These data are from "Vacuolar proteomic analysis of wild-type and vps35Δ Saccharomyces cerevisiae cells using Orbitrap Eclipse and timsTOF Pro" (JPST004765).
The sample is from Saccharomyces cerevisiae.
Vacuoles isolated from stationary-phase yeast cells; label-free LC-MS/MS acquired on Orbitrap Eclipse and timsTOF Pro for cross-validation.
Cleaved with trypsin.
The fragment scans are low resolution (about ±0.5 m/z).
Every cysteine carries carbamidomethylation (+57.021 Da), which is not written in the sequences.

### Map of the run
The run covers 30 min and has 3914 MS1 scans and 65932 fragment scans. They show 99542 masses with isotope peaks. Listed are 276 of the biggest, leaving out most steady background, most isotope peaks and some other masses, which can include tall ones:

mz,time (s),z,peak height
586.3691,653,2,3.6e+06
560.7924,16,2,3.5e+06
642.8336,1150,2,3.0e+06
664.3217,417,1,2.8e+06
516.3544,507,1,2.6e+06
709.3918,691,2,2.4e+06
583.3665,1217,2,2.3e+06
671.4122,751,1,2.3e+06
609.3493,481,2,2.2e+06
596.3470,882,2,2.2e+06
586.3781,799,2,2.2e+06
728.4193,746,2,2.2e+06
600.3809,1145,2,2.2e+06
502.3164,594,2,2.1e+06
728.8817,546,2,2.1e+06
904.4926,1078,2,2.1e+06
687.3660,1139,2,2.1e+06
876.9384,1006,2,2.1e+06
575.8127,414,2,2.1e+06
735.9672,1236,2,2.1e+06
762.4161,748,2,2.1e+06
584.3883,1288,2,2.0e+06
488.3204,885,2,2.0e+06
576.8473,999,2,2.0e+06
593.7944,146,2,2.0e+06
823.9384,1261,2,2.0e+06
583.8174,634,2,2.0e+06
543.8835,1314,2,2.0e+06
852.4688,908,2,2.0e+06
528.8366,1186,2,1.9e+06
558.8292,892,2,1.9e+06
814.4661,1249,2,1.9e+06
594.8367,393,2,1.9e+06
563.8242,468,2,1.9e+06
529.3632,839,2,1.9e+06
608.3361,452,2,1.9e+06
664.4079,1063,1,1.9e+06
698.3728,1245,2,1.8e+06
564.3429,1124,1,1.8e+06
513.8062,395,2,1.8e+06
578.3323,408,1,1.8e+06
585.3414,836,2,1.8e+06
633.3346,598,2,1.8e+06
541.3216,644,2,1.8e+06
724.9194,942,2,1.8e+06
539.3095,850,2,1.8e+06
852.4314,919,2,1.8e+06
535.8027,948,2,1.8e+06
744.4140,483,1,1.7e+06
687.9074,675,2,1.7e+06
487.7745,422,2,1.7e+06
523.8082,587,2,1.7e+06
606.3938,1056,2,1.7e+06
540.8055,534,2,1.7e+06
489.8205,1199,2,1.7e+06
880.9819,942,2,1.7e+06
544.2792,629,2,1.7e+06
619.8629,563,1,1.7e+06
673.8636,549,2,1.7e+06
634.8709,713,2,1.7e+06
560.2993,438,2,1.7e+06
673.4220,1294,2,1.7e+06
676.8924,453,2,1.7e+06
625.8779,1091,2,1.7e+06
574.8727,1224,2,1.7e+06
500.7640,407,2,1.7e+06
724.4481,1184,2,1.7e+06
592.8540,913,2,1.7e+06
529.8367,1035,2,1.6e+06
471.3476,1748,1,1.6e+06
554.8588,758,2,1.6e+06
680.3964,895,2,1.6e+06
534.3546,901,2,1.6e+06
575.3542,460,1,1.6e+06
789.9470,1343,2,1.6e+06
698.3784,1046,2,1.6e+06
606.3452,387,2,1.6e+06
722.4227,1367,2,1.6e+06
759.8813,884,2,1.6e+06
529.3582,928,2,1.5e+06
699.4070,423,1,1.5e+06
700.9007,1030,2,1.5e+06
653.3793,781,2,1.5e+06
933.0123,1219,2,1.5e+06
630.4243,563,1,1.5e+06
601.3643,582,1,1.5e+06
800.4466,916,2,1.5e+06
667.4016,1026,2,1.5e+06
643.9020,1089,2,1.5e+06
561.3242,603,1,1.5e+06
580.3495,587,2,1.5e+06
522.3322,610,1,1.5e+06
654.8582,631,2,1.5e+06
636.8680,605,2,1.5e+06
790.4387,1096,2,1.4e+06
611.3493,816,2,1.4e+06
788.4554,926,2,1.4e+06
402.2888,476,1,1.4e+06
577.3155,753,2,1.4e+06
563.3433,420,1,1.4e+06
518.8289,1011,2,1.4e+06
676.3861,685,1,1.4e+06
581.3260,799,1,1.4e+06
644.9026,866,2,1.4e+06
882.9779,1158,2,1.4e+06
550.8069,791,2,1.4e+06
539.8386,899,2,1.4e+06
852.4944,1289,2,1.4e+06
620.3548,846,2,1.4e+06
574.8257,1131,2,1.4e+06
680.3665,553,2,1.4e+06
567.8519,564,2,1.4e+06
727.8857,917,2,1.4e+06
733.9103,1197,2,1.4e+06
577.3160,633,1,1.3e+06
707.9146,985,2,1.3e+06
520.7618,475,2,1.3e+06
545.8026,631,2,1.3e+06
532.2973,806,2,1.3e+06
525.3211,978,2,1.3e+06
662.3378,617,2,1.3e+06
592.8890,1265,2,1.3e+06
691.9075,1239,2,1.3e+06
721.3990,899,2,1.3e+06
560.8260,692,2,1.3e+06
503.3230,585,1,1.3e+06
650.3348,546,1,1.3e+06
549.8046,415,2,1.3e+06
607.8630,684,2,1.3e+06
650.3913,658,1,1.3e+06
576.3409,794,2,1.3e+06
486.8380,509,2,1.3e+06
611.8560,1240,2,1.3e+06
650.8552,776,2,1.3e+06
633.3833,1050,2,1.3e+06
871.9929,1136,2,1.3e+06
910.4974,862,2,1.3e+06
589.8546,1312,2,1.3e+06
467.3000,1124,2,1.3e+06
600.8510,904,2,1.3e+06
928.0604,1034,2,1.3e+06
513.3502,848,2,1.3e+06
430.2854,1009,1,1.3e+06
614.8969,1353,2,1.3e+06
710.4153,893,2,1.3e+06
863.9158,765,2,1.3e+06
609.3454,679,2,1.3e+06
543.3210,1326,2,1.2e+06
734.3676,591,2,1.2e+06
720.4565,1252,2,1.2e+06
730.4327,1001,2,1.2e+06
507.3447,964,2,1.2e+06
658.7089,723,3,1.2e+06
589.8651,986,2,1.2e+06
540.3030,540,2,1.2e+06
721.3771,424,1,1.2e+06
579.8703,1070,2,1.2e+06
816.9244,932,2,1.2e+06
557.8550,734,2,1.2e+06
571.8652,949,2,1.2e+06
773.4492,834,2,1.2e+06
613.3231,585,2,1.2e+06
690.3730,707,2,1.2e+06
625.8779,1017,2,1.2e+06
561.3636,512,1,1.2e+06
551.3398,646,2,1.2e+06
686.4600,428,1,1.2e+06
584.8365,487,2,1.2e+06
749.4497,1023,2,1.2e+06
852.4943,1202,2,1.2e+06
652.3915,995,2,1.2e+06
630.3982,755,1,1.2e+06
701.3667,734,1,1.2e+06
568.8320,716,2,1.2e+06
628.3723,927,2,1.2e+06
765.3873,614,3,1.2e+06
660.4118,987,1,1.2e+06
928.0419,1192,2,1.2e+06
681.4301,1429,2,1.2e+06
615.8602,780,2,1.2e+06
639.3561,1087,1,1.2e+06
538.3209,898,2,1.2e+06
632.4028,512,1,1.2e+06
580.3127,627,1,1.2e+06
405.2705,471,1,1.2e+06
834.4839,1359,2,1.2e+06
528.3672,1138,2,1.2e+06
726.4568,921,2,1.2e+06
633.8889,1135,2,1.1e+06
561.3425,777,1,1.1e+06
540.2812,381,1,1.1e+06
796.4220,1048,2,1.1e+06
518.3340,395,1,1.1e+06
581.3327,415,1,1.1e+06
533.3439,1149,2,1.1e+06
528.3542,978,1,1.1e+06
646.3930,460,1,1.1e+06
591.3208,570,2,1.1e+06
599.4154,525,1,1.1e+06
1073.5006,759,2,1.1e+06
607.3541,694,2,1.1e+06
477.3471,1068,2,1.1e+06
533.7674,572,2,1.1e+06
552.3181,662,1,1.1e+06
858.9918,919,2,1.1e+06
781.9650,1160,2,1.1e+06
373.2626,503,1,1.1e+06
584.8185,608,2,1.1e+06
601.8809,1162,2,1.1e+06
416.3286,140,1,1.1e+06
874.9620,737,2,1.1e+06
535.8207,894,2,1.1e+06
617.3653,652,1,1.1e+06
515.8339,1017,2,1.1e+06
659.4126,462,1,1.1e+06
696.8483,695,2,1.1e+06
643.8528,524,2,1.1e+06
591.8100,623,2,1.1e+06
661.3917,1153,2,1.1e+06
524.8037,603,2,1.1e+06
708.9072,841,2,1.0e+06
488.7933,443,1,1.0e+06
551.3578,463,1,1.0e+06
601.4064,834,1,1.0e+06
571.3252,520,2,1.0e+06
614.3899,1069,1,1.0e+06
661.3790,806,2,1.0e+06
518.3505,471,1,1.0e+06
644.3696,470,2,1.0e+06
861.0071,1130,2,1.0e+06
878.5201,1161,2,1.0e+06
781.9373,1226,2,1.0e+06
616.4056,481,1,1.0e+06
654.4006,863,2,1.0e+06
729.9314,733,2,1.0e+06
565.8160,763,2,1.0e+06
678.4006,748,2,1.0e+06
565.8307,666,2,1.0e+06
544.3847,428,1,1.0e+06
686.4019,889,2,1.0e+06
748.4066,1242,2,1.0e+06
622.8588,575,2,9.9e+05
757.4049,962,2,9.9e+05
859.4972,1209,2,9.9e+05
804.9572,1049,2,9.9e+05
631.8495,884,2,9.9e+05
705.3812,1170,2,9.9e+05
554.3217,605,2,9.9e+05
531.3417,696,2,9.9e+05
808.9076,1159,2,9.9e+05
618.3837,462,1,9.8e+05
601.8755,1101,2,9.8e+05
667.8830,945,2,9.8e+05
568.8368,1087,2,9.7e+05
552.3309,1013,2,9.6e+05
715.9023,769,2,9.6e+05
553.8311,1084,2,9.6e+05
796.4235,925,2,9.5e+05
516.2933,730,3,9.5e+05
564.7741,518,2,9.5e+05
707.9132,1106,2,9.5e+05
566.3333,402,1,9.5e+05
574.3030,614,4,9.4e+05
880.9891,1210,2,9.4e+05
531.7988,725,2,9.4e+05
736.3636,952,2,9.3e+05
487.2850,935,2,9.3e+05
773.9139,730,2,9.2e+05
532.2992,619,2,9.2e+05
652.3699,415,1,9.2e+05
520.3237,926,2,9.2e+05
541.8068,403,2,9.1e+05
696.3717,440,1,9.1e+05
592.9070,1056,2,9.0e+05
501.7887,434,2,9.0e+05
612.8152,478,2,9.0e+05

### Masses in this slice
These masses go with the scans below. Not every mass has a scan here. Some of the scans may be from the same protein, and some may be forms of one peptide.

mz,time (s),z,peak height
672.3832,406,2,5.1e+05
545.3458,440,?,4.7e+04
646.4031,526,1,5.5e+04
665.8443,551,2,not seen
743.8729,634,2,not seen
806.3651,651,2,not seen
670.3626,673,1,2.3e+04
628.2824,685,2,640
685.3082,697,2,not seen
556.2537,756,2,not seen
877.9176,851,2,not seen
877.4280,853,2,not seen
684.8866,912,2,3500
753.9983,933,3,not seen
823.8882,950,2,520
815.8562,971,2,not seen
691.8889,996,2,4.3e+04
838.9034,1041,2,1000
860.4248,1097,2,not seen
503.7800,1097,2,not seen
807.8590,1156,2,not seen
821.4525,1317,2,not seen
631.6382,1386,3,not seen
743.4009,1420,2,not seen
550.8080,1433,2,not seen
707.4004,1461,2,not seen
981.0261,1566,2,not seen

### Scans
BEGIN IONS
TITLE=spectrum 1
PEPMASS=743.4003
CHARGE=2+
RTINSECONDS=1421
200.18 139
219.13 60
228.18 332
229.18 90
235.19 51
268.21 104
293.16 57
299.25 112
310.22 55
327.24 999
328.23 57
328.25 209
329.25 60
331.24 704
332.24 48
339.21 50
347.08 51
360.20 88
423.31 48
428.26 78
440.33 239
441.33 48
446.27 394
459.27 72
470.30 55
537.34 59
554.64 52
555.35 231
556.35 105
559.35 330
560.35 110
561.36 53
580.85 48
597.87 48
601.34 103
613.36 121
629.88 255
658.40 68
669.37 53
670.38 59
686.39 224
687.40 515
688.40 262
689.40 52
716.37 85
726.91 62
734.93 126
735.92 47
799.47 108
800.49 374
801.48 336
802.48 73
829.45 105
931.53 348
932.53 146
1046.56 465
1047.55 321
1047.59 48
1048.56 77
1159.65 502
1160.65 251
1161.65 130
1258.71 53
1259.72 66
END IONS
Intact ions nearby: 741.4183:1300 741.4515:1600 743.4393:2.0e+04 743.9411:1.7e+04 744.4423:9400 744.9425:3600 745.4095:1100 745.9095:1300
Peak labels: [(331.24, "y3"), (446.27, "y4"), (559.35, "y5"), (687.40, "y6"), (800.49, "y7"), (931.53, "y8"), (1046.56, "y9"), (1159.65, "y10"), (1258.71, "y11"), (629.88, "y11^2"), (228.18, "b2"), (327.24, "b3"), (440.33, "b4"), (555.35, "b5"), (686.39, "b6"), (799.47, "b7"), (428.26, "y4-18"), (670.38, "y6-17"), (310.22, "b3-17"), (423.31, "b4-17"), (537.34, "b5-18"), (200.18, "a2"), (299.25, "a3"), (658.40, "a6"), (441.33, "b4 iso1"), (556.35, "b5 iso1"), (560.35, "y5 iso1"), (688.40, "y6 iso1"), (932.53, "y8 iso1"), (1047.55, "y9 iso1"), (1160.65, "y10 iso1")]
Candidates, best first:
* NLVLDMIQLDPSK | secure, 99%
From: Serine/threonine-protein kinase VPS15 (VPS15, P22219)

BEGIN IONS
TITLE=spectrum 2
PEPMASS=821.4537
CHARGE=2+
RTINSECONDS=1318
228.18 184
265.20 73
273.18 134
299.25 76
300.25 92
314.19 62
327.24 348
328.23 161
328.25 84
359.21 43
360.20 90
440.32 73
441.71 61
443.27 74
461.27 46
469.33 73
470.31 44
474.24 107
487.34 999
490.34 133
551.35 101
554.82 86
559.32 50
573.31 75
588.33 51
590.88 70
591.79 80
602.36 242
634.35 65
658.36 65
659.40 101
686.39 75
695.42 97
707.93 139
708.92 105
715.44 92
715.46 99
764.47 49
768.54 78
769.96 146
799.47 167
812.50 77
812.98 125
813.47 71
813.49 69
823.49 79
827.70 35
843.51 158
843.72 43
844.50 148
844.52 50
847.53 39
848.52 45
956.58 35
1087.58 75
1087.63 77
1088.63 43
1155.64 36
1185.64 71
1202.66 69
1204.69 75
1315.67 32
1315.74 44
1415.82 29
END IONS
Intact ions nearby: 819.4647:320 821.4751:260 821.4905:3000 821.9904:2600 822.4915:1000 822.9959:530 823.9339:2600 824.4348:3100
Compared with scan 1, the neutral mass is about 156.11 Da heavier. Recurring here: that scan's b2, b3, b4, b6 and b7. Moved by the same mass: that scan's y3 to 487.34 (y4 here), y4 to 602.36 (y5 here), y5 to 715.46 (y6 here), y6 to 843.51 (y7 here), y7 to 956.58 (y8 here).
Peak labels: [(487.34, "y4"), (602.36, "y5"), (715.46, "y6"), (843.51, "y7"), (956.58, "y8"), (1087.63, "y9"), (1202.66, "y10"), (1315.74, "y11"), (707.93, "y12^2"), (764.47, "y13^2"), (228.18, "b2"), (327.24, "b3"), (440.32, "b4"), (686.39, "b6"), (799.47, "b7"), (1155.64, "b10"), (469.33, "y4-18"), (1185.64, "y10-17"), (299.25, "a3"), (812.50, "precursor-18^2"), (1088.63, "y9 iso1")]
Candidates, best first:
* NLVLDMIQLDPSKR | secure, 99%
From: Serine/threonine-protein kinase VPS15 (VPS15, P22219)

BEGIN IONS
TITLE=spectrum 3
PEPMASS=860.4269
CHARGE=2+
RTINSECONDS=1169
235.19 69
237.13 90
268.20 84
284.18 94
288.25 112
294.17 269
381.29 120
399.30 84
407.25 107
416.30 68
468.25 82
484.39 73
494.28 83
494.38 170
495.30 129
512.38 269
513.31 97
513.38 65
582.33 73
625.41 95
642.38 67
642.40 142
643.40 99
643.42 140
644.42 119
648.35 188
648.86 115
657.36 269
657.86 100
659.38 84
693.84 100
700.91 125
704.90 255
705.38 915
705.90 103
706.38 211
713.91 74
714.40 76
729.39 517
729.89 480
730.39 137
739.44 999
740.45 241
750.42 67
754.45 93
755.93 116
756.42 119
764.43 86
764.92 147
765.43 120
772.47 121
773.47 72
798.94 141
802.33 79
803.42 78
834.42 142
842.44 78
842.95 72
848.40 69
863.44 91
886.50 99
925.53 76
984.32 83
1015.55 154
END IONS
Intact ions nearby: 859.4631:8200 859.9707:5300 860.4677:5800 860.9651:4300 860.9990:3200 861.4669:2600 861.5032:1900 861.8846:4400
Peak labels: [(294.17, "y3"), (407.25, "y4"), (494.28, "y5"), (705.38, "y7"), (834.42, "y8"), (399.30, "b4"), (512.38, "b5"), (643.42, "b6"), (772.47, "b7"), (886.50, "b8"), (1015.55, "b9"), (381.29, "b4-18"), (625.41, "b6-18"), (754.45, "b7-18"), (484.39, "a5"), (513.31, "b5 iso1"), (773.47, "b7 iso1")]
Candidates, best first:
* LIATLMENEPNSITSS | secure, 99%
From: Serine/threonine-protein kinase VPS15 (VPS15, P22219)

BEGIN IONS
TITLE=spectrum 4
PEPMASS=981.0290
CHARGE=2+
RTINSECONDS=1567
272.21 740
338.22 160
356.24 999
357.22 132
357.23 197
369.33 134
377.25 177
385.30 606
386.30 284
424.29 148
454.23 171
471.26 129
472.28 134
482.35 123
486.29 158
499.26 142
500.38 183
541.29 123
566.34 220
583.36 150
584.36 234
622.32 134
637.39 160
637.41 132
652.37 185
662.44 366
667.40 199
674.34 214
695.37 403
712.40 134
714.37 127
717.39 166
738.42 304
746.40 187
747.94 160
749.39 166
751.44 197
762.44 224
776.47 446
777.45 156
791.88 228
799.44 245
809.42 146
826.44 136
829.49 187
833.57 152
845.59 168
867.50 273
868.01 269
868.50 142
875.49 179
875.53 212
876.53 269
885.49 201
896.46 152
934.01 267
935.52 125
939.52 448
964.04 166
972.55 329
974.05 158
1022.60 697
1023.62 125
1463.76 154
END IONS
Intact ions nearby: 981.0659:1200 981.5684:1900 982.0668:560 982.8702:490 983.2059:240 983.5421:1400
Peak labels: [(272.21, "y2"), (385.30, "y3"), (776.47, "y6"), (875.53, "y7"), (1022.60, "y8"), (867.50, "y14^2"), (356.24, "b3"), (583.36, "b5"), (712.40, "b6"), (826.44, "b7"), (939.52, "b8"), (1463.76, "b12"), (338.22, "b3-18"), (566.34, "b5-17"), (695.37, "b6-17"), (809.42, "b7-17"), (357.22, "b3 iso1"), (777.45, "y6 iso1"), (1023.62, "y8 iso1")]
Candidates, best first:
* LNQLNENIFVDYLLPR | secure, 99%
From: Serine/threonine-protein kinase VPS15 (VPS15, P22219)

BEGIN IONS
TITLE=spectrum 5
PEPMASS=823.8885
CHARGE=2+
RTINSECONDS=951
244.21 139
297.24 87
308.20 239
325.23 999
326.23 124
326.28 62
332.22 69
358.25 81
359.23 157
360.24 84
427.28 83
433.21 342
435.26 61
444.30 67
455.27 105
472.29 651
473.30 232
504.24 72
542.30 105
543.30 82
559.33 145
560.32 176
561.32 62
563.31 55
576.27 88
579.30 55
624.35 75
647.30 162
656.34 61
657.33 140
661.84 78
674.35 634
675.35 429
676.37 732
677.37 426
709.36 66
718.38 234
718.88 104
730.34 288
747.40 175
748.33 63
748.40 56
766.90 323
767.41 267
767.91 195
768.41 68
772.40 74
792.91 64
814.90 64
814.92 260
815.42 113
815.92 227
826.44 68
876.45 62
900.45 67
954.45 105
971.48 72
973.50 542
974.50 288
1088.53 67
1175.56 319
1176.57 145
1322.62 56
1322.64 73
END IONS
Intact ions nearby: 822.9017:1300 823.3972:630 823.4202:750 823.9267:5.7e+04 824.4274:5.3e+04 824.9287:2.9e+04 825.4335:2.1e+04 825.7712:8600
Peak labels: none
Candidates, best first: not identified

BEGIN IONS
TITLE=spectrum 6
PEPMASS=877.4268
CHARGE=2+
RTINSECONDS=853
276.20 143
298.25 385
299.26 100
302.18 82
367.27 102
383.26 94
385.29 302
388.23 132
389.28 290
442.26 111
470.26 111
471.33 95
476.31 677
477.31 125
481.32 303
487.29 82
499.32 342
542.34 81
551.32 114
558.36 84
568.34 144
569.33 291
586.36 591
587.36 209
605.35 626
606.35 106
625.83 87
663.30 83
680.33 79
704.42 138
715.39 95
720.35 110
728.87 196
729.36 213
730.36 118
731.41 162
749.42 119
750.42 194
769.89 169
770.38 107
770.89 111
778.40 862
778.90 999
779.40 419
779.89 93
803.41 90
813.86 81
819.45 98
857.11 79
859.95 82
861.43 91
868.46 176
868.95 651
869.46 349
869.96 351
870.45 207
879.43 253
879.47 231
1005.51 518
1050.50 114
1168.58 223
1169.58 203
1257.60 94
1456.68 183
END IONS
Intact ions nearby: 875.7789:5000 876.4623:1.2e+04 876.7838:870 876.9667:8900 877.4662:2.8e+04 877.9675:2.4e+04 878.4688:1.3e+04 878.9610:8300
Peak labels: [(276.20, "y2"), (389.28, "y3"), (476.31, "y4"), (605.35, "y5"), (704.42, "y6"), (819.45, "y7"), (1005.51, "y9"), (1168.58, "y10"), (1456.68, "y13"), (728.87, "y13^2"), (778.40, "y14^2"), (298.25, "b3"), (385.29, "b4"), (499.32, "b5"), (586.36, "b6"), (749.42, "b7"), (1050.50, "b10"), (367.27, "b4-18"), (481.32, "b5-18"), (568.34, "b6-18"), (569.33, "b6-17"), (731.41, "b7-18"), (861.43, "b8-17"), (558.36, "a6"), (868.46, "precursor-18^2"), (477.31, "y4 iso1"), (606.35, "y5 iso1"), (1169.58, "y10 iso1")]
Candidates, best first:
* VVVSNSYEGDVESIEK | secure, 99%
From: Serine/threonine-protein kinase VPS15 (VPS15, P22219)

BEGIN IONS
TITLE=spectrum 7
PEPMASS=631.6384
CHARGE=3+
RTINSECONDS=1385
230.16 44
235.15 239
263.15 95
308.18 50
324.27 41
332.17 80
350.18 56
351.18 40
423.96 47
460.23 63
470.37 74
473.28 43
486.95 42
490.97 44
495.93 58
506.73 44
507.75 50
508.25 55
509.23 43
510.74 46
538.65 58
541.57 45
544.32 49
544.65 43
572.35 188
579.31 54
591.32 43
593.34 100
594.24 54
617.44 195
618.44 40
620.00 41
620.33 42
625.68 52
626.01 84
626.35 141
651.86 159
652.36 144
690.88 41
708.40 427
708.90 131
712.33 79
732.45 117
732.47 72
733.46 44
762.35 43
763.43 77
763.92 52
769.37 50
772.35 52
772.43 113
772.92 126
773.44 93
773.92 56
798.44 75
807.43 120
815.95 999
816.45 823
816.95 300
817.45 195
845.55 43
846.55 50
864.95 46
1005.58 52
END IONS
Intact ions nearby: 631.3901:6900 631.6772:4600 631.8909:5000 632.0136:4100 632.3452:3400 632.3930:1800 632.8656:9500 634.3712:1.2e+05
Peak labels: [(470.37, "y4"), (617.44, "y5"), (732.45, "y6"), (845.55, "y7"), (1005.58, "y8"), (651.86, "y10^2"), (708.40, "y11^2"), (772.43, "y12^2"), (815.95, "y13^2"), (593.34, "y14^3"), (263.15, "b2"), (350.18, "b3"), (591.32, "b5"), (712.33, "b11^2"), (332.17, "b3-18"), (460.23, "b4-18"), (235.15, "a2"), (626.01, "precursor-18^3"), (618.44, "y5 iso1")]
Candidates, best first:
* DFSQICHCLDFPLIK | secure, 99%
From: Serine/threonine-protein kinase VPS15 (VPS15, P22219)

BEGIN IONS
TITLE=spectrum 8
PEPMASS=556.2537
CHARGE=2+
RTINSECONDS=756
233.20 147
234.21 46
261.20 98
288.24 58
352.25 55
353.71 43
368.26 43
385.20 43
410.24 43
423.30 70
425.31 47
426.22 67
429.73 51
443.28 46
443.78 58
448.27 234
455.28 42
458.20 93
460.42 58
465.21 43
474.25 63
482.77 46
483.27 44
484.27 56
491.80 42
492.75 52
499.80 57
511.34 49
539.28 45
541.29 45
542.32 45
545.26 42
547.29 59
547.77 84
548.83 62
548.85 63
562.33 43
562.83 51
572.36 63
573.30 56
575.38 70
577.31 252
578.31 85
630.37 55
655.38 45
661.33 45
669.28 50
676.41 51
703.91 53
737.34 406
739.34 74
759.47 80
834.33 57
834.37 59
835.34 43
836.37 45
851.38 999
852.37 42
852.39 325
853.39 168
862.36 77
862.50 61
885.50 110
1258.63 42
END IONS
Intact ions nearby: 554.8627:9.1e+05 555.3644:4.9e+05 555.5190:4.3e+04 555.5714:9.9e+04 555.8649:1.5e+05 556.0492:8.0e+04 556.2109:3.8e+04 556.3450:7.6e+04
Peak labels: [(288.24, "y2"), (448.27, "y3"), (577.31, "y4"), (737.34, "y5"), (851.38, "y6"), (426.22, "y6^2"), (482.77, "y7^2"), (261.20, "b2"), (834.37, "y6-17"), (233.20, "a2"), (547.29, "precursor-18^2"), (578.31, "y4 iso1"), (852.37, "y6 iso1")]
Candidates, best first:
* FLNCECIR | secure, 99%
From: Serine/threonine-protein kinase VPS15 (VPS15, P22219)

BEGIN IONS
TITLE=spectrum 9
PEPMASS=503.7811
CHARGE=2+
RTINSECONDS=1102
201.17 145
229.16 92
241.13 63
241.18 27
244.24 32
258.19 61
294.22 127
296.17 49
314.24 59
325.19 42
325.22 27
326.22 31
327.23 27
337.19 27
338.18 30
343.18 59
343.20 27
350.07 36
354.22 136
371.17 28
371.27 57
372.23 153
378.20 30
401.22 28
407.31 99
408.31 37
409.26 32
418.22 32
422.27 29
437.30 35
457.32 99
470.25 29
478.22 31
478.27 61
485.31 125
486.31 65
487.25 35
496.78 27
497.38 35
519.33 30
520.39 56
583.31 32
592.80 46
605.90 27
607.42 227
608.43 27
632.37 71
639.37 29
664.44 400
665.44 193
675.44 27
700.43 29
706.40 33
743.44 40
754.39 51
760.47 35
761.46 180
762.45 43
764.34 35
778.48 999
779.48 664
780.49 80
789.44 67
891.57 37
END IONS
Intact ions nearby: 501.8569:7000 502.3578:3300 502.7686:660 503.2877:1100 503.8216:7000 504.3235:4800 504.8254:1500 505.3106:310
Peak labels: [(294.22, "y2"), (407.31, "y3"), (520.39, "y4"), (607.42, "y5"), (664.44, "y6"), (778.48, "y7"), (891.57, "y8"), (229.16, "b2"), (343.18, "b3"), (760.47, "y7-18"), (761.46, "y7-17"), (325.19, "b3-18"), (470.25, "b5-17"), (583.31, "b6-17"), (201.17, "a2"), (372.23, "a4"), (408.31, "y3 iso1"), (608.43, "y5 iso1"), (665.44, "y6 iso1"), (762.45, "y7-17 iso1")]
Candidates, best first:
* DINGSLIFK | secure, 99%
From: Serine/threonine-protein kinase VPS15 (VPS15, P22219)

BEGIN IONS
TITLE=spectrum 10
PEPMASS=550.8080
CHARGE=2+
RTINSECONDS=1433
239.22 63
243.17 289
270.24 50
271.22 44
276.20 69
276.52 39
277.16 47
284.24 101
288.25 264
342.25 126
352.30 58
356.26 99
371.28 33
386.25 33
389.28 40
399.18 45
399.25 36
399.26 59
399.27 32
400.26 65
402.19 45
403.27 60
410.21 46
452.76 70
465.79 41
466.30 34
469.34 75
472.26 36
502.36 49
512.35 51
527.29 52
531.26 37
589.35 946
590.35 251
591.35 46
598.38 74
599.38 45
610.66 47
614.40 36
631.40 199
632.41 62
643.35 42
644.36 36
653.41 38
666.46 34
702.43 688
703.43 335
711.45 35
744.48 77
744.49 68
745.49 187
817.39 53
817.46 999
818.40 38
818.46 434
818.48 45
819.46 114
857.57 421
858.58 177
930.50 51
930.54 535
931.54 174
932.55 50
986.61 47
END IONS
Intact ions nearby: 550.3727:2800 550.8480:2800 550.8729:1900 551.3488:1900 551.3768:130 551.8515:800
Peak labels: [(288.25, "y2"), (403.27, "y3"), (589.35, "y4"), (702.43, "y5"), (817.46, "y6"), (930.54, "y7"), (465.79, "y7^2"), (284.24, "b3"), (399.26, "b4"), (512.35, "b5"), (270.24, "y2-18"), (386.25, "y3-17"), (371.28, "a4"), (590.35, "y4 iso1"), (703.43, "y5 iso1"), (818.40, "y6 iso1"), (931.54, "y7 iso1")]
Candidates, best first:
* GIIDIWDIR | secure, 99%
From: Serine/threonine-protein kinase VPS15 (VPS15, P22219)

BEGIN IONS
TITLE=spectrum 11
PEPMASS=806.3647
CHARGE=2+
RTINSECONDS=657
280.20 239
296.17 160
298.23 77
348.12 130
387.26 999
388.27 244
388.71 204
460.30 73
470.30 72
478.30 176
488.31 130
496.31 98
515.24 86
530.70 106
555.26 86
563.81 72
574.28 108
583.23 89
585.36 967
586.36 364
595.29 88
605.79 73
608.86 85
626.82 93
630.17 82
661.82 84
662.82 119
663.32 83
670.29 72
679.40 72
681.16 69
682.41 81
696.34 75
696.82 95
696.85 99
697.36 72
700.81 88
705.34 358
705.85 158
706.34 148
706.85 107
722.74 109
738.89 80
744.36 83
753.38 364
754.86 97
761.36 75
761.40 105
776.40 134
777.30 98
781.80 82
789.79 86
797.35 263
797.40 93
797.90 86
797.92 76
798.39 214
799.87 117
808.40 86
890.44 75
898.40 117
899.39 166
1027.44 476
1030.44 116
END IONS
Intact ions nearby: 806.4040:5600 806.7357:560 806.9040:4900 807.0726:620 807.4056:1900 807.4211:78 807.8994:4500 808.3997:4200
Peak labels: [(387.26, "y4"), (488.31, "y5"), (585.36, "y6"), (555.26, "b5"), (898.40, "b8"), (1027.44, "b9"), (705.34, "b13^2"), (470.30, "y5-18"), (696.34, "y7-18"), (388.27, "y4 iso1"), (586.36, "y6 iso1")]
Candidates, best first:
* NTDHSNQTEPTPSLA | secure, 99%
From: Eisosome protein SEG1 (SEG1, Q04279)

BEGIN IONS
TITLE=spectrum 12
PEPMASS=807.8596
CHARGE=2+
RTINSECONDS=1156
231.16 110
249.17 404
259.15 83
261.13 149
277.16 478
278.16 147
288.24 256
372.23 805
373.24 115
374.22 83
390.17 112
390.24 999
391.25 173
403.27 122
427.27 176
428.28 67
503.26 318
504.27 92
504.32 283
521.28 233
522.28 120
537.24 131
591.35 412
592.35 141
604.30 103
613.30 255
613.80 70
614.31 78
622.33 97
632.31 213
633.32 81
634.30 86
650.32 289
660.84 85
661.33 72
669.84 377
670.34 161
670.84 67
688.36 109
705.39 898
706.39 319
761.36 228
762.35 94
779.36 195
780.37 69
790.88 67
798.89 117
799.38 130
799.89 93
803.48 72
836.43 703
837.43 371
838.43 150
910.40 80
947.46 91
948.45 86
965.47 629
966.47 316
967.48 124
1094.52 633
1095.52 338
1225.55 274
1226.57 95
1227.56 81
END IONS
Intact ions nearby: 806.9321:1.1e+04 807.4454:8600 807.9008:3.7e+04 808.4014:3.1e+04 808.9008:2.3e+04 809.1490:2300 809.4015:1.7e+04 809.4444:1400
Peak labels: [(288.24, "y2"), (403.27, "y3"), (504.32, "y4"), (591.35, "y5"), (705.39, "y6"), (836.43, "y7"), (965.47, "y8"), (1094.52, "y9"), (1225.55, "y10"), (613.30, "y10^2"), (669.84, "y11^2"), (277.16, "b2"), (390.24, "b3"), (521.28, "b4"), (650.32, "b5"), (779.36, "b6"), (910.40, "b7"), (688.36, "y6-17"), (947.46, "y8-18"), (259.15, "b2-18"), (372.23, "b3-18"), (503.26, "b4-18"), (632.31, "b5-18"), (761.36, "b6-18"), (249.17, "a2"), (622.33, "a5"), (798.89, "precursor-18^2"), (373.24, "b3-18 iso1"), (391.25, "b3 iso1"), (592.35, "y5 iso1"), (633.32, "b5-18 iso1"), (706.39, "y6 iso1"), (762.35, "b6-18 iso1"), (780.37, "b6 iso1"), (837.43, "y7 iso1"), (966.47, "y8 iso1"), (1095.52, "y9 iso1"), (1226.57, "y10 iso1")]
Candidates, best first:
* EFLMEEMNSTDLR | secure, 99%
From: Serine/threonine-protein kinase VPS15 (VPS15, P22219)

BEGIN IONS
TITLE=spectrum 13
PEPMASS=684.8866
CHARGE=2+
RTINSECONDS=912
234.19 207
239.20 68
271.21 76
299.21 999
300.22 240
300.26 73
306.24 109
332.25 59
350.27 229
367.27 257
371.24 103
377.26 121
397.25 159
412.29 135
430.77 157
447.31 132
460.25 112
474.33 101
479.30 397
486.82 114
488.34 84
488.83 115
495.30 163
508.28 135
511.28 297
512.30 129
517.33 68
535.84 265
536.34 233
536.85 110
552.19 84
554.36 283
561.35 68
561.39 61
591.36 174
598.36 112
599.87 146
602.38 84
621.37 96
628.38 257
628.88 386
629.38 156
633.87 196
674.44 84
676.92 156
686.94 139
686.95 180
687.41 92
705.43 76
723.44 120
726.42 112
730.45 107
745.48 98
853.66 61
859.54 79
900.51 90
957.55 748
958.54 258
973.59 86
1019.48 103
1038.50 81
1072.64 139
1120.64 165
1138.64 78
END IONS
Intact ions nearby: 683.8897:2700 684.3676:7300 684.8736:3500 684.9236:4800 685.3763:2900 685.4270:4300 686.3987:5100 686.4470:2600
Peak labels: [(234.19, "y2"), (397.25, "y3"), (511.28, "y4"), (723.44, "y6"), (430.77, "y7^2"), (957.55, "y8"), (479.30, "y8^2"), (535.84, "y9^2"), (599.87, "y10^2"), (299.21, "b3"), (412.29, "b4"), (745.48, "b7"), (705.43, "y6-18"), (271.21, "a3"), (628.38, "b6-18 or y11^2"), (512.30, "y4 iso1"), (958.54, "y8 iso1")]
Candidates, best first:
* LGQLPHVLNYSK | secure, 99%
From: Serine/threonine-protein kinase VPS15 (VPS15, P22219)

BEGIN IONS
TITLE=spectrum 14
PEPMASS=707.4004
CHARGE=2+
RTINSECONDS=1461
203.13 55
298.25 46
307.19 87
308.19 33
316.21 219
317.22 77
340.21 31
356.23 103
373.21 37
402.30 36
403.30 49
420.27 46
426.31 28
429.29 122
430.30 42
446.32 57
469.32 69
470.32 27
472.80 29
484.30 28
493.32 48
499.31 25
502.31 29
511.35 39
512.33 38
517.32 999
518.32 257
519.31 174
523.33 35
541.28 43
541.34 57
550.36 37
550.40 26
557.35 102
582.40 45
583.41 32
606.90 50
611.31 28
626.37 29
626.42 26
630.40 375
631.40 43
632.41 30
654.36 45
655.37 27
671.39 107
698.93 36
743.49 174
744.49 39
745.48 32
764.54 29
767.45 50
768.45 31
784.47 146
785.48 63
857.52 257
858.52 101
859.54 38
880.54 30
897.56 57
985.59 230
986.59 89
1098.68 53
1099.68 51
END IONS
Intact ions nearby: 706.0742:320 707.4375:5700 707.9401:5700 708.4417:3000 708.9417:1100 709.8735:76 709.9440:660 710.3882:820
Peak labels: [(307.19, "y2"), (420.27, "y3"), (517.32, "y4"), (630.40, "y5"), (743.49, "y6"), (857.52, "y7"), (985.59, "y8"), (493.32, "y8^2"), (1098.68, "y9"), (203.13, "b2"), (316.21, "b3"), (429.29, "b4"), (557.35, "b5"), (671.39, "b6"), (784.47, "b7"), (897.56, "b8"), (402.30, "y3-18"), (403.30, "y3-17"), (499.31, "y4-18"), (298.25, "b3-18"), (654.36, "b6-17"), (767.45, "b7-17"), (880.54, "b8-17"), (430.30, "b4 iso1"), (518.32, "y4 iso1"), (631.40, "y5 iso1"), (744.49, "y6 iso1"), (768.45, "b7-17 iso1"), (785.48, "b7 iso1"), (858.52, "y7 iso1"), (986.59, "y8 iso1")]
Candidates, best first:
* MALLQNILPLCK | secure, 99%
From: Serine/threonine-protein kinase VPS15 (VPS15, P22219)

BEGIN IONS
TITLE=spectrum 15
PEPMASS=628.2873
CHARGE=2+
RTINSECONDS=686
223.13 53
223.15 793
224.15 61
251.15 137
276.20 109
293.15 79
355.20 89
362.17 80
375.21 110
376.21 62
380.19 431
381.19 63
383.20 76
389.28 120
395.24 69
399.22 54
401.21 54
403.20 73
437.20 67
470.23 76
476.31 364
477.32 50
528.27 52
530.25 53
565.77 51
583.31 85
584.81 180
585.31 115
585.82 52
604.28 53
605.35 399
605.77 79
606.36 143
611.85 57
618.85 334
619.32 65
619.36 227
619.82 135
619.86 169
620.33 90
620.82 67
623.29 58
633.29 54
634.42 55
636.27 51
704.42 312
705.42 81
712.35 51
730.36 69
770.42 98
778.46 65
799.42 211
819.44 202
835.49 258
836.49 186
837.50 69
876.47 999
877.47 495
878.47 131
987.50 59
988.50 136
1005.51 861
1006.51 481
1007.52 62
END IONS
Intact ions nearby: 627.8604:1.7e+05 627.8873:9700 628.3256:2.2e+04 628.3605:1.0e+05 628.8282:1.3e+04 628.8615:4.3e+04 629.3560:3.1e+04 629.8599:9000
Against scan 6, the neutral mass is about 498.28 Da lighter. Shared peaks include that scan's y2, y3, y4, y5, y6, y7 and y9. Shifted by that mass: scan 6's b7 to 251.15 (b2 here).
Peak labels: [(276.20, "y2"), (389.28, "y3"), (476.31, "y4"), (605.35, "y5"), (704.42, "y6"), (819.44, "y7"), (876.47, "y8"), (1005.51, "y9"), (584.81, "y10^2"), (251.15, "b2"), (380.19, "b3"), (437.20, "b4"), (987.50, "y9-18"), (988.50, "y9-17"), (362.17, "b3-18"), (633.29, "b6-18"), (223.15, "a2"), (623.29, "a6"), (618.85, "precursor-18^2"), (381.19, "b3 iso1"), (477.32, "y4 iso1"), (705.42, "y6 iso1"), (877.47, "y8 iso1"), (1006.51, "y9 iso1")]
Candidates, best first:
* SYEGDVESIEK | secure, 99%
From: Serine/threonine-protein kinase VPS15 (VPS15, P22219)

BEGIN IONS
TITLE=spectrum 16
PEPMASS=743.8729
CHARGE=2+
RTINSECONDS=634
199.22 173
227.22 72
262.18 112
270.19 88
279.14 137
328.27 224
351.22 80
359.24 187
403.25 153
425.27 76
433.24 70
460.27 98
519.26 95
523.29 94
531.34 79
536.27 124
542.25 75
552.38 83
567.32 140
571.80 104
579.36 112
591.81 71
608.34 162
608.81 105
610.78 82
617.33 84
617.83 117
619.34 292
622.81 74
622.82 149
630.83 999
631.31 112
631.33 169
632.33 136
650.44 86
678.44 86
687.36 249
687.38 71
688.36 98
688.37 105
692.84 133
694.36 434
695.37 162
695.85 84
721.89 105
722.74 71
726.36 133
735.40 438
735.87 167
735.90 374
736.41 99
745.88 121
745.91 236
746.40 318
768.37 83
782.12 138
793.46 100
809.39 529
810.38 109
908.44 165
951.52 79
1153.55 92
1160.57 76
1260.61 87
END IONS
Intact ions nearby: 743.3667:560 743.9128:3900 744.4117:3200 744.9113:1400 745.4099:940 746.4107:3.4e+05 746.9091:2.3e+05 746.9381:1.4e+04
Peak labels: [(403.25, "y3"), (460.27, "y4"), (694.36, "y6"), (809.39, "y7"), (908.44, "y8"), (523.29, "y9^2"), (1260.61, "y11"), (630.83, "y11^2"), (687.36, "y12^2"), (227.22, "b2"), (328.27, "b3"), (579.36, "b5"), (678.44, "b6"), (793.46, "b7"), (425.27, "b4-17"), (199.22, "a2"), (650.44, "a6"), (695.37, "y6 iso1"), (810.38, "y7 iso1")]
Candidates, best first:
* IITNHVDSFGNNR | secure, 99%
From: Serine/threonine-protein kinase VPS15 (VPS15, P22219)

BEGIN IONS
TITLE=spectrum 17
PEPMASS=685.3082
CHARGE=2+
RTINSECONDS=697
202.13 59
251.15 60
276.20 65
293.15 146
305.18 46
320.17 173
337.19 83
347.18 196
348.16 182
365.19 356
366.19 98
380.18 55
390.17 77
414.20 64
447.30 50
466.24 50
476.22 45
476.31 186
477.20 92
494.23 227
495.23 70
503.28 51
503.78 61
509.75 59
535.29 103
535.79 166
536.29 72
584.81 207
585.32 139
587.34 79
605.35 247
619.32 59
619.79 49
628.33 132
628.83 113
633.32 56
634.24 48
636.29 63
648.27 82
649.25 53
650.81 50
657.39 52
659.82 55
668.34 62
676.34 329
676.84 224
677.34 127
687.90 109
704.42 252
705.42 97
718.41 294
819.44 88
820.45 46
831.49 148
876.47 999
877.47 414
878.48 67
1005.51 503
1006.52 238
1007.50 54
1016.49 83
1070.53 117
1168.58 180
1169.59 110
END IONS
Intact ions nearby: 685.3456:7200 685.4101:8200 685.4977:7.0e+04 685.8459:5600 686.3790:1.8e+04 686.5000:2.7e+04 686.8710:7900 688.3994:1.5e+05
Relative to scan 15, this peptide measures about 114.04 Da heavier. Shared peaks include that scan's y2, y4, y5, y6, y7, y8, y9 and y10^2. Shifted by that mass: that scan's b2 to 365.19 (b3 here), b3 to 494.23 (b4 here).
Peak labels: [(276.20, "y2"), (476.31, "y4"), (605.35, "y5"), (704.42, "y6"), (819.44, "y7"), (876.47, "y8"), (1005.51, "y9"), (503.28, "y9^2"), (1168.58, "y10"), (584.81, "y10^2"), (628.33, "y11^2"), (202.13, "b2"), (365.19, "b3"), (494.23, "b4"), (587.34, "y5-18"), (619.32, "y11-18^2"), (347.18, "b3-18"), (648.27, "b6-18"), (337.19, "a3"), (466.24, "a4"), (676.34, "precursor-18^2"), (366.19, "b3 iso1"), (495.23, "b4 iso1"), (705.42, "y6 iso1"), (820.45, "y7 iso1"), (877.47, "y8 iso1"), (1006.52, "y9 iso1"), (1169.59, "y10 iso1")]
Candidates, best first:
* NSYEGDVESIEK | secure, 99%
From: Serine/threonine-protein kinase VPS15 (VPS15, P22219)

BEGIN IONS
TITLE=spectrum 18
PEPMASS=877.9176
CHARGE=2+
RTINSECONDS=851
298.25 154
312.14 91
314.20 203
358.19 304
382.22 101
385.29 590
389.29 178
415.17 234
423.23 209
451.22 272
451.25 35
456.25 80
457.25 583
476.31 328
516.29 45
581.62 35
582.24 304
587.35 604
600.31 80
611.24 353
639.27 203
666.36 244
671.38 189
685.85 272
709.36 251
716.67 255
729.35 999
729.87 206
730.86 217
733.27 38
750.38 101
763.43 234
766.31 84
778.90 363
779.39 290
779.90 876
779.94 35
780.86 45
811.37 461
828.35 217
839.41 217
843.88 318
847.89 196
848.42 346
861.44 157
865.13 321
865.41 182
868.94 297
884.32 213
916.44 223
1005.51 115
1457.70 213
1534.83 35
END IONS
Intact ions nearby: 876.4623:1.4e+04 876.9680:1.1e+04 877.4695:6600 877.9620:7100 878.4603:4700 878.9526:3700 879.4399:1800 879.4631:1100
Against scan 6, this peptide measures about 0.98 Da heavier. The peaks in common include scan 6's b3, b4, y3, y4, y9, y13^2 and y14^2.
Peak labels: [(389.29, "y3"), (476.31, "y4"), (1005.51, "y9"), (685.85, "y12^2"), (1457.70, "y13"), (729.35, "y13^2"), (778.90, "y14^2"), (828.35, "y15^2"), (298.25, "b3"), (385.29, "b4"), (587.35, "b6"), (750.38, "b7"), (733.27, "b7-17"), (861.44, "b8-18"), (868.94, "precursor-18^2")]
Candidates, best first:
* VVVSN[Deamidated]SYEGDVESIEK | probable, 95%
From: Serine/threonine-protein kinase VPS15 (VPS15, P22219)

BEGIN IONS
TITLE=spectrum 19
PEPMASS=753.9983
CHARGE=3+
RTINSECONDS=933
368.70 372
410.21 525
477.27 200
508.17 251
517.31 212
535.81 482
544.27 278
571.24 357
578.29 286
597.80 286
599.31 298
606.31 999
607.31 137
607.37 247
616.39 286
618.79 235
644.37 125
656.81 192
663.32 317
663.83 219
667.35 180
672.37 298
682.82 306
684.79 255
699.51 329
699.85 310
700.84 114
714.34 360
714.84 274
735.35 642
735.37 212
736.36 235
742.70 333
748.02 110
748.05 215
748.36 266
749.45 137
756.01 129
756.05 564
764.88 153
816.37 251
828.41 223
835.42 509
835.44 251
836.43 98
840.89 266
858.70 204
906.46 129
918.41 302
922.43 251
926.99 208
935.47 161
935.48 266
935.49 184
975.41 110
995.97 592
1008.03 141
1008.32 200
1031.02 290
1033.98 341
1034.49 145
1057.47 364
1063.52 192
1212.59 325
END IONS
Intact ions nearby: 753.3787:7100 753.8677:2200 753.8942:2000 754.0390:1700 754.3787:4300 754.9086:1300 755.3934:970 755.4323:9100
Peak labels: [(477.27, "y4"), (606.31, "y5"), (735.35, "y6"), (935.48, "y8"), (599.31, "y10^2"), (544.27, "b6"), (672.37, "b7"), (1063.52, "b10"), (663.32, "b12^2"), (1057.47, "b19^2"), (816.37, "y7-18"), (926.99, "b17-18^2"), (748.36, "precursor-18^3"), (607.31, "y5 iso1")]
Candidates, best first:
* GNVGDTKDEFFDTVEESDQK | probable, 90%
From: Eisosome protein SEG1 (SEG1, Q04279)

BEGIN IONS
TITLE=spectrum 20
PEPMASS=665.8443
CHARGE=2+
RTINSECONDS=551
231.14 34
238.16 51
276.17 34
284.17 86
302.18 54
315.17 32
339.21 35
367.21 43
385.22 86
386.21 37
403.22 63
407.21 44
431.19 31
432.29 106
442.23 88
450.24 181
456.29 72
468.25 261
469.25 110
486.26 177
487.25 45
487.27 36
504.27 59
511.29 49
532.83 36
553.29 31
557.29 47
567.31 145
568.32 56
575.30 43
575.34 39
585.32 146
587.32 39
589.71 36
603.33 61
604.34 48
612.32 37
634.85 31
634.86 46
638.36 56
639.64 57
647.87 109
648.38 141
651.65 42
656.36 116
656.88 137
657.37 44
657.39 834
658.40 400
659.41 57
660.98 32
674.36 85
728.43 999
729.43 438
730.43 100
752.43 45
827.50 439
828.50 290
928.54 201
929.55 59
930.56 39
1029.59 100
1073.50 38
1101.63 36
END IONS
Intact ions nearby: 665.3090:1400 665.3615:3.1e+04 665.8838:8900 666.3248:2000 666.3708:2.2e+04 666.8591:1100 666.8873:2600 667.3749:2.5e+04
Peak labels: [(276.17, "y2"), (432.29, "y4"), (657.39, "y6"), (728.43, "y7"), (827.50, "y8"), (928.54, "y9"), (1029.59, "y10"), (231.14, "b2"), (302.18, "b3"), (403.22, "b4"), (504.27, "b5"), (603.33, "b6"), (674.36, "b7"), (284.17, "b3-18"), (385.22, "b4-18"), (486.26, "b5-18"), (585.32, "b6-18"), (656.36, "b7-18"), (575.30, "a6"), (656.88, "precursor-18^2"), (658.40, "y6 iso1"), (729.43, "y7 iso1"), (828.50, "y8 iso1"), (929.55, "y9 iso1")]
Candidates, best first:
* ETATTVAPQGVEK | secure, 99%
From: Phosphatidylinositol transfer protein PDR17 (PDR17, P53844)

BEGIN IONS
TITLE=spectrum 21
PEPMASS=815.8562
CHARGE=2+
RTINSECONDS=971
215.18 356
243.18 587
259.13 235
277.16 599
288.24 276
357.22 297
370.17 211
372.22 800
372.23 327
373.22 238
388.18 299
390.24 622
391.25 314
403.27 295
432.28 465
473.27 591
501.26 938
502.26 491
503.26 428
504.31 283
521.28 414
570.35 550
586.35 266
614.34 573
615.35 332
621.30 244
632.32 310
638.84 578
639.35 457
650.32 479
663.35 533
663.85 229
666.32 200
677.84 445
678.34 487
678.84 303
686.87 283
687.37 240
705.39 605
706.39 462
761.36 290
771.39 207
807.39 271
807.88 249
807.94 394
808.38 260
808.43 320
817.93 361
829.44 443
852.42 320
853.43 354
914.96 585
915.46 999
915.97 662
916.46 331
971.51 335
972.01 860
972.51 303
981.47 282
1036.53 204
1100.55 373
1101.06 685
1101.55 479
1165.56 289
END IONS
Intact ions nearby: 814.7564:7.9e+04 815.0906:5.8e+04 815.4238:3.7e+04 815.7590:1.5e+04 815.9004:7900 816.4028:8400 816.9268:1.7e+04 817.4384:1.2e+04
Against scan 12, this peptide measures about 15.99 Da heavier. Recurring here: scan 12's b2, b3, b4, b5, y2, y3 and y6. Moved by the same mass, divided by the ion's charge: scan 12's y7 to 852.42, y8 to 981.47, y10^2 to 621.30, y11^2 to 677.84.
Peak labels: [(288.24, "y2"), (403.27, "y3"), (705.39, "y6"), (852.42, "y7"), (981.47, "y8"), (621.30, "y10^2"), (677.84, "y11^2"), (277.16, "b2"), (390.24, "b3"), (521.28, "b4"), (650.32, "b5"), (687.37, "y6-18"), (259.13, "b2-18"), (372.22, "b3-18"), (632.32, "b5-18"), (761.36, "b6-18")]
Candidates, best first:
* EFLMEEM[Oxidation]NSTDLR | secure, 99%
From: Serine/threonine-protein kinase VPS15 (VPS15, P22219)

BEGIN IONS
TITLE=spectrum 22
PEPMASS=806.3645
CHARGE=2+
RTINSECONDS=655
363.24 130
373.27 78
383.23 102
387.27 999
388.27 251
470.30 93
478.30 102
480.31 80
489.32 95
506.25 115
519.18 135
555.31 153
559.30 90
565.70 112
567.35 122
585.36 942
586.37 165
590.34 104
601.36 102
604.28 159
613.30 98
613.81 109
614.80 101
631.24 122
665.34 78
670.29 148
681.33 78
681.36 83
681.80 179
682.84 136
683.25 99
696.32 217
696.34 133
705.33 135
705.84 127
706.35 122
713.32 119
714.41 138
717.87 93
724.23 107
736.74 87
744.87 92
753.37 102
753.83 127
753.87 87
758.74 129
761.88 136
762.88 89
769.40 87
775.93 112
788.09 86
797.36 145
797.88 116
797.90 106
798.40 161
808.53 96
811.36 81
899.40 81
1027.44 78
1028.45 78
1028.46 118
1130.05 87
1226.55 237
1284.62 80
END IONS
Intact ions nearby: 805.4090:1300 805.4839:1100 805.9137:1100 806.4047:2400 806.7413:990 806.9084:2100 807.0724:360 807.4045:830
Same precursor as scan 11 and at about the same time. Recurring here: that scan's b5, b9, y4 and y6.
Peak labels: [(387.27, "y4"), (585.36, "y6"), (714.41, "y7"), (555.31, "b5"), (1027.44, "b9"), (470.30, "y5-18"), (567.35, "y6-18"), (769.40, "a7"), (388.27, "y4 iso1"), (586.37, "y6 iso1")]
Candidates, best first:
* NTDHSNQTEPTPSLA | secure, 99%
From: Eisosome protein SEG1 (SEG1, Q04279)

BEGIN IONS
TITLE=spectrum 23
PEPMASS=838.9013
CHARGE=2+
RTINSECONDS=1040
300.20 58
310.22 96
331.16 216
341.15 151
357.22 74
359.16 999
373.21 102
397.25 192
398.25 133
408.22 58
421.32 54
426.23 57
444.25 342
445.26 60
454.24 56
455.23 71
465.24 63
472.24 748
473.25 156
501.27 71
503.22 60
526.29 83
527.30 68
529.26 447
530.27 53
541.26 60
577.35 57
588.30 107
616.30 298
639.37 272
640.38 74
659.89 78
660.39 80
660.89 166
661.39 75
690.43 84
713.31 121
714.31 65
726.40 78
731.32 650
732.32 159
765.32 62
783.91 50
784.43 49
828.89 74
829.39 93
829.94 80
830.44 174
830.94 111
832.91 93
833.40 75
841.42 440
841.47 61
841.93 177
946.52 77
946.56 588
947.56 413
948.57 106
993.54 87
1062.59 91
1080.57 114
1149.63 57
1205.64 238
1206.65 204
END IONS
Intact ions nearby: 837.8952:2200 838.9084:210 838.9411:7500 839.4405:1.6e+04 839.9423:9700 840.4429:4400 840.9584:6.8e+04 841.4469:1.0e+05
Peak labels: [(310.22, "y2"), (397.25, "y3"), (526.29, "y4"), (639.37, "y5"), (946.56, "y8"), (1205.64, "y11"), (659.89, "y12^2"), (359.16, "b4"), (472.24, "b5"), (529.26, "b6"), (616.30, "b7"), (731.32, "b8"), (341.15, "b4-18"), (454.24, "b5-18"), (455.23, "b5-17"), (713.31, "b8-18"), (331.16, "a4"), (444.25, "a5"), (501.27, "a6"), (588.30, "a7"), (829.94, "precursor-18^2"), (473.25, "b5 iso1"), (530.27, "b6 iso1"), (640.38, "y5 iso1"), (732.32, "b8 iso1"), (947.56, "y8 iso1"), (1206.65, "y11 iso1")]
Candidates, best first:
* DGGEIGSDPPILESYK | secure, 99%
From: Serine/threonine-protein kinase VPS15 (VPS15, P22219)

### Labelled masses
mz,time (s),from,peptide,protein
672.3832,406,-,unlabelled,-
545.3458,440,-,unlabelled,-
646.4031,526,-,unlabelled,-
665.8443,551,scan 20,ETATTVAPQGVEK,PDR17
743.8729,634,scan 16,IITNHVDSFGNNR,VPS15
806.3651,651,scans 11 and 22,NTDHSNQTEPTPSLA,SEG1
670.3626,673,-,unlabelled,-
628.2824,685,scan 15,SYEGDVESIEK,VPS15
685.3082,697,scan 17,NSYEGDVESIEK,VPS15
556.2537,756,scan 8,FLNCECIR,VPS15
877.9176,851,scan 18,VVVSN[Deamidated]SYEGDVESIEK,VPS15
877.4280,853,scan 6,VVVSNSYEGDVESIEK,VPS15
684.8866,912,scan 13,LGQLPHVLNYSK,VPS15
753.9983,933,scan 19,GNVGDTKDEFFDTVEESDQK,SEG1
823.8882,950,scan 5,unlabelled,-
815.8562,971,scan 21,EFLMEEM[Oxidation]NSTDLR,VPS15
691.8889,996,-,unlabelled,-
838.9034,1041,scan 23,DGGEIGSDPPILESYK,VPS15
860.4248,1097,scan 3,LIATLMENEPNSITSS,VPS15
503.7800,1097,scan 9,DINGSLIFK,VPS15
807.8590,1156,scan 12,EFLMEEMNSTDLR,VPS15
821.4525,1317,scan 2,NLVLDMIQLDPSKR,VPS15
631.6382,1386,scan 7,DFSQICHCLDFPLIK,VPS15
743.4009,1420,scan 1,NLVLDMIQLDPSK,VPS15
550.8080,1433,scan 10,GIIDIWDIR,VPS15
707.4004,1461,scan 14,MALLQNILPLCK,VPS15
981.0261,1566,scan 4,LNQLNENIFVDYLLPR,VPS15

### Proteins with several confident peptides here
- Scans 1, 2, 3, 4, 6, 7, 8, 9, 10, 12, 13, 14, 15, 16, 17, 18, 21 and 23: 16 peptides of Serine/threonine-protein kinase VPS15 (VPS15, P22219). These scans cover residues 79-90, 259-285, 351-381, 498-513, 598-609, 789-801, 968-976, 1020-1035, 1071-1086, 1168-1175 and 1253-1261 of its 1454 residues.
- Scans 11, 19 and 22: 2 peptides of Eisosome protein SEG1 (SEG1, Q04279). These scans cover residues 497-516 and 525-539 of its 960 residues.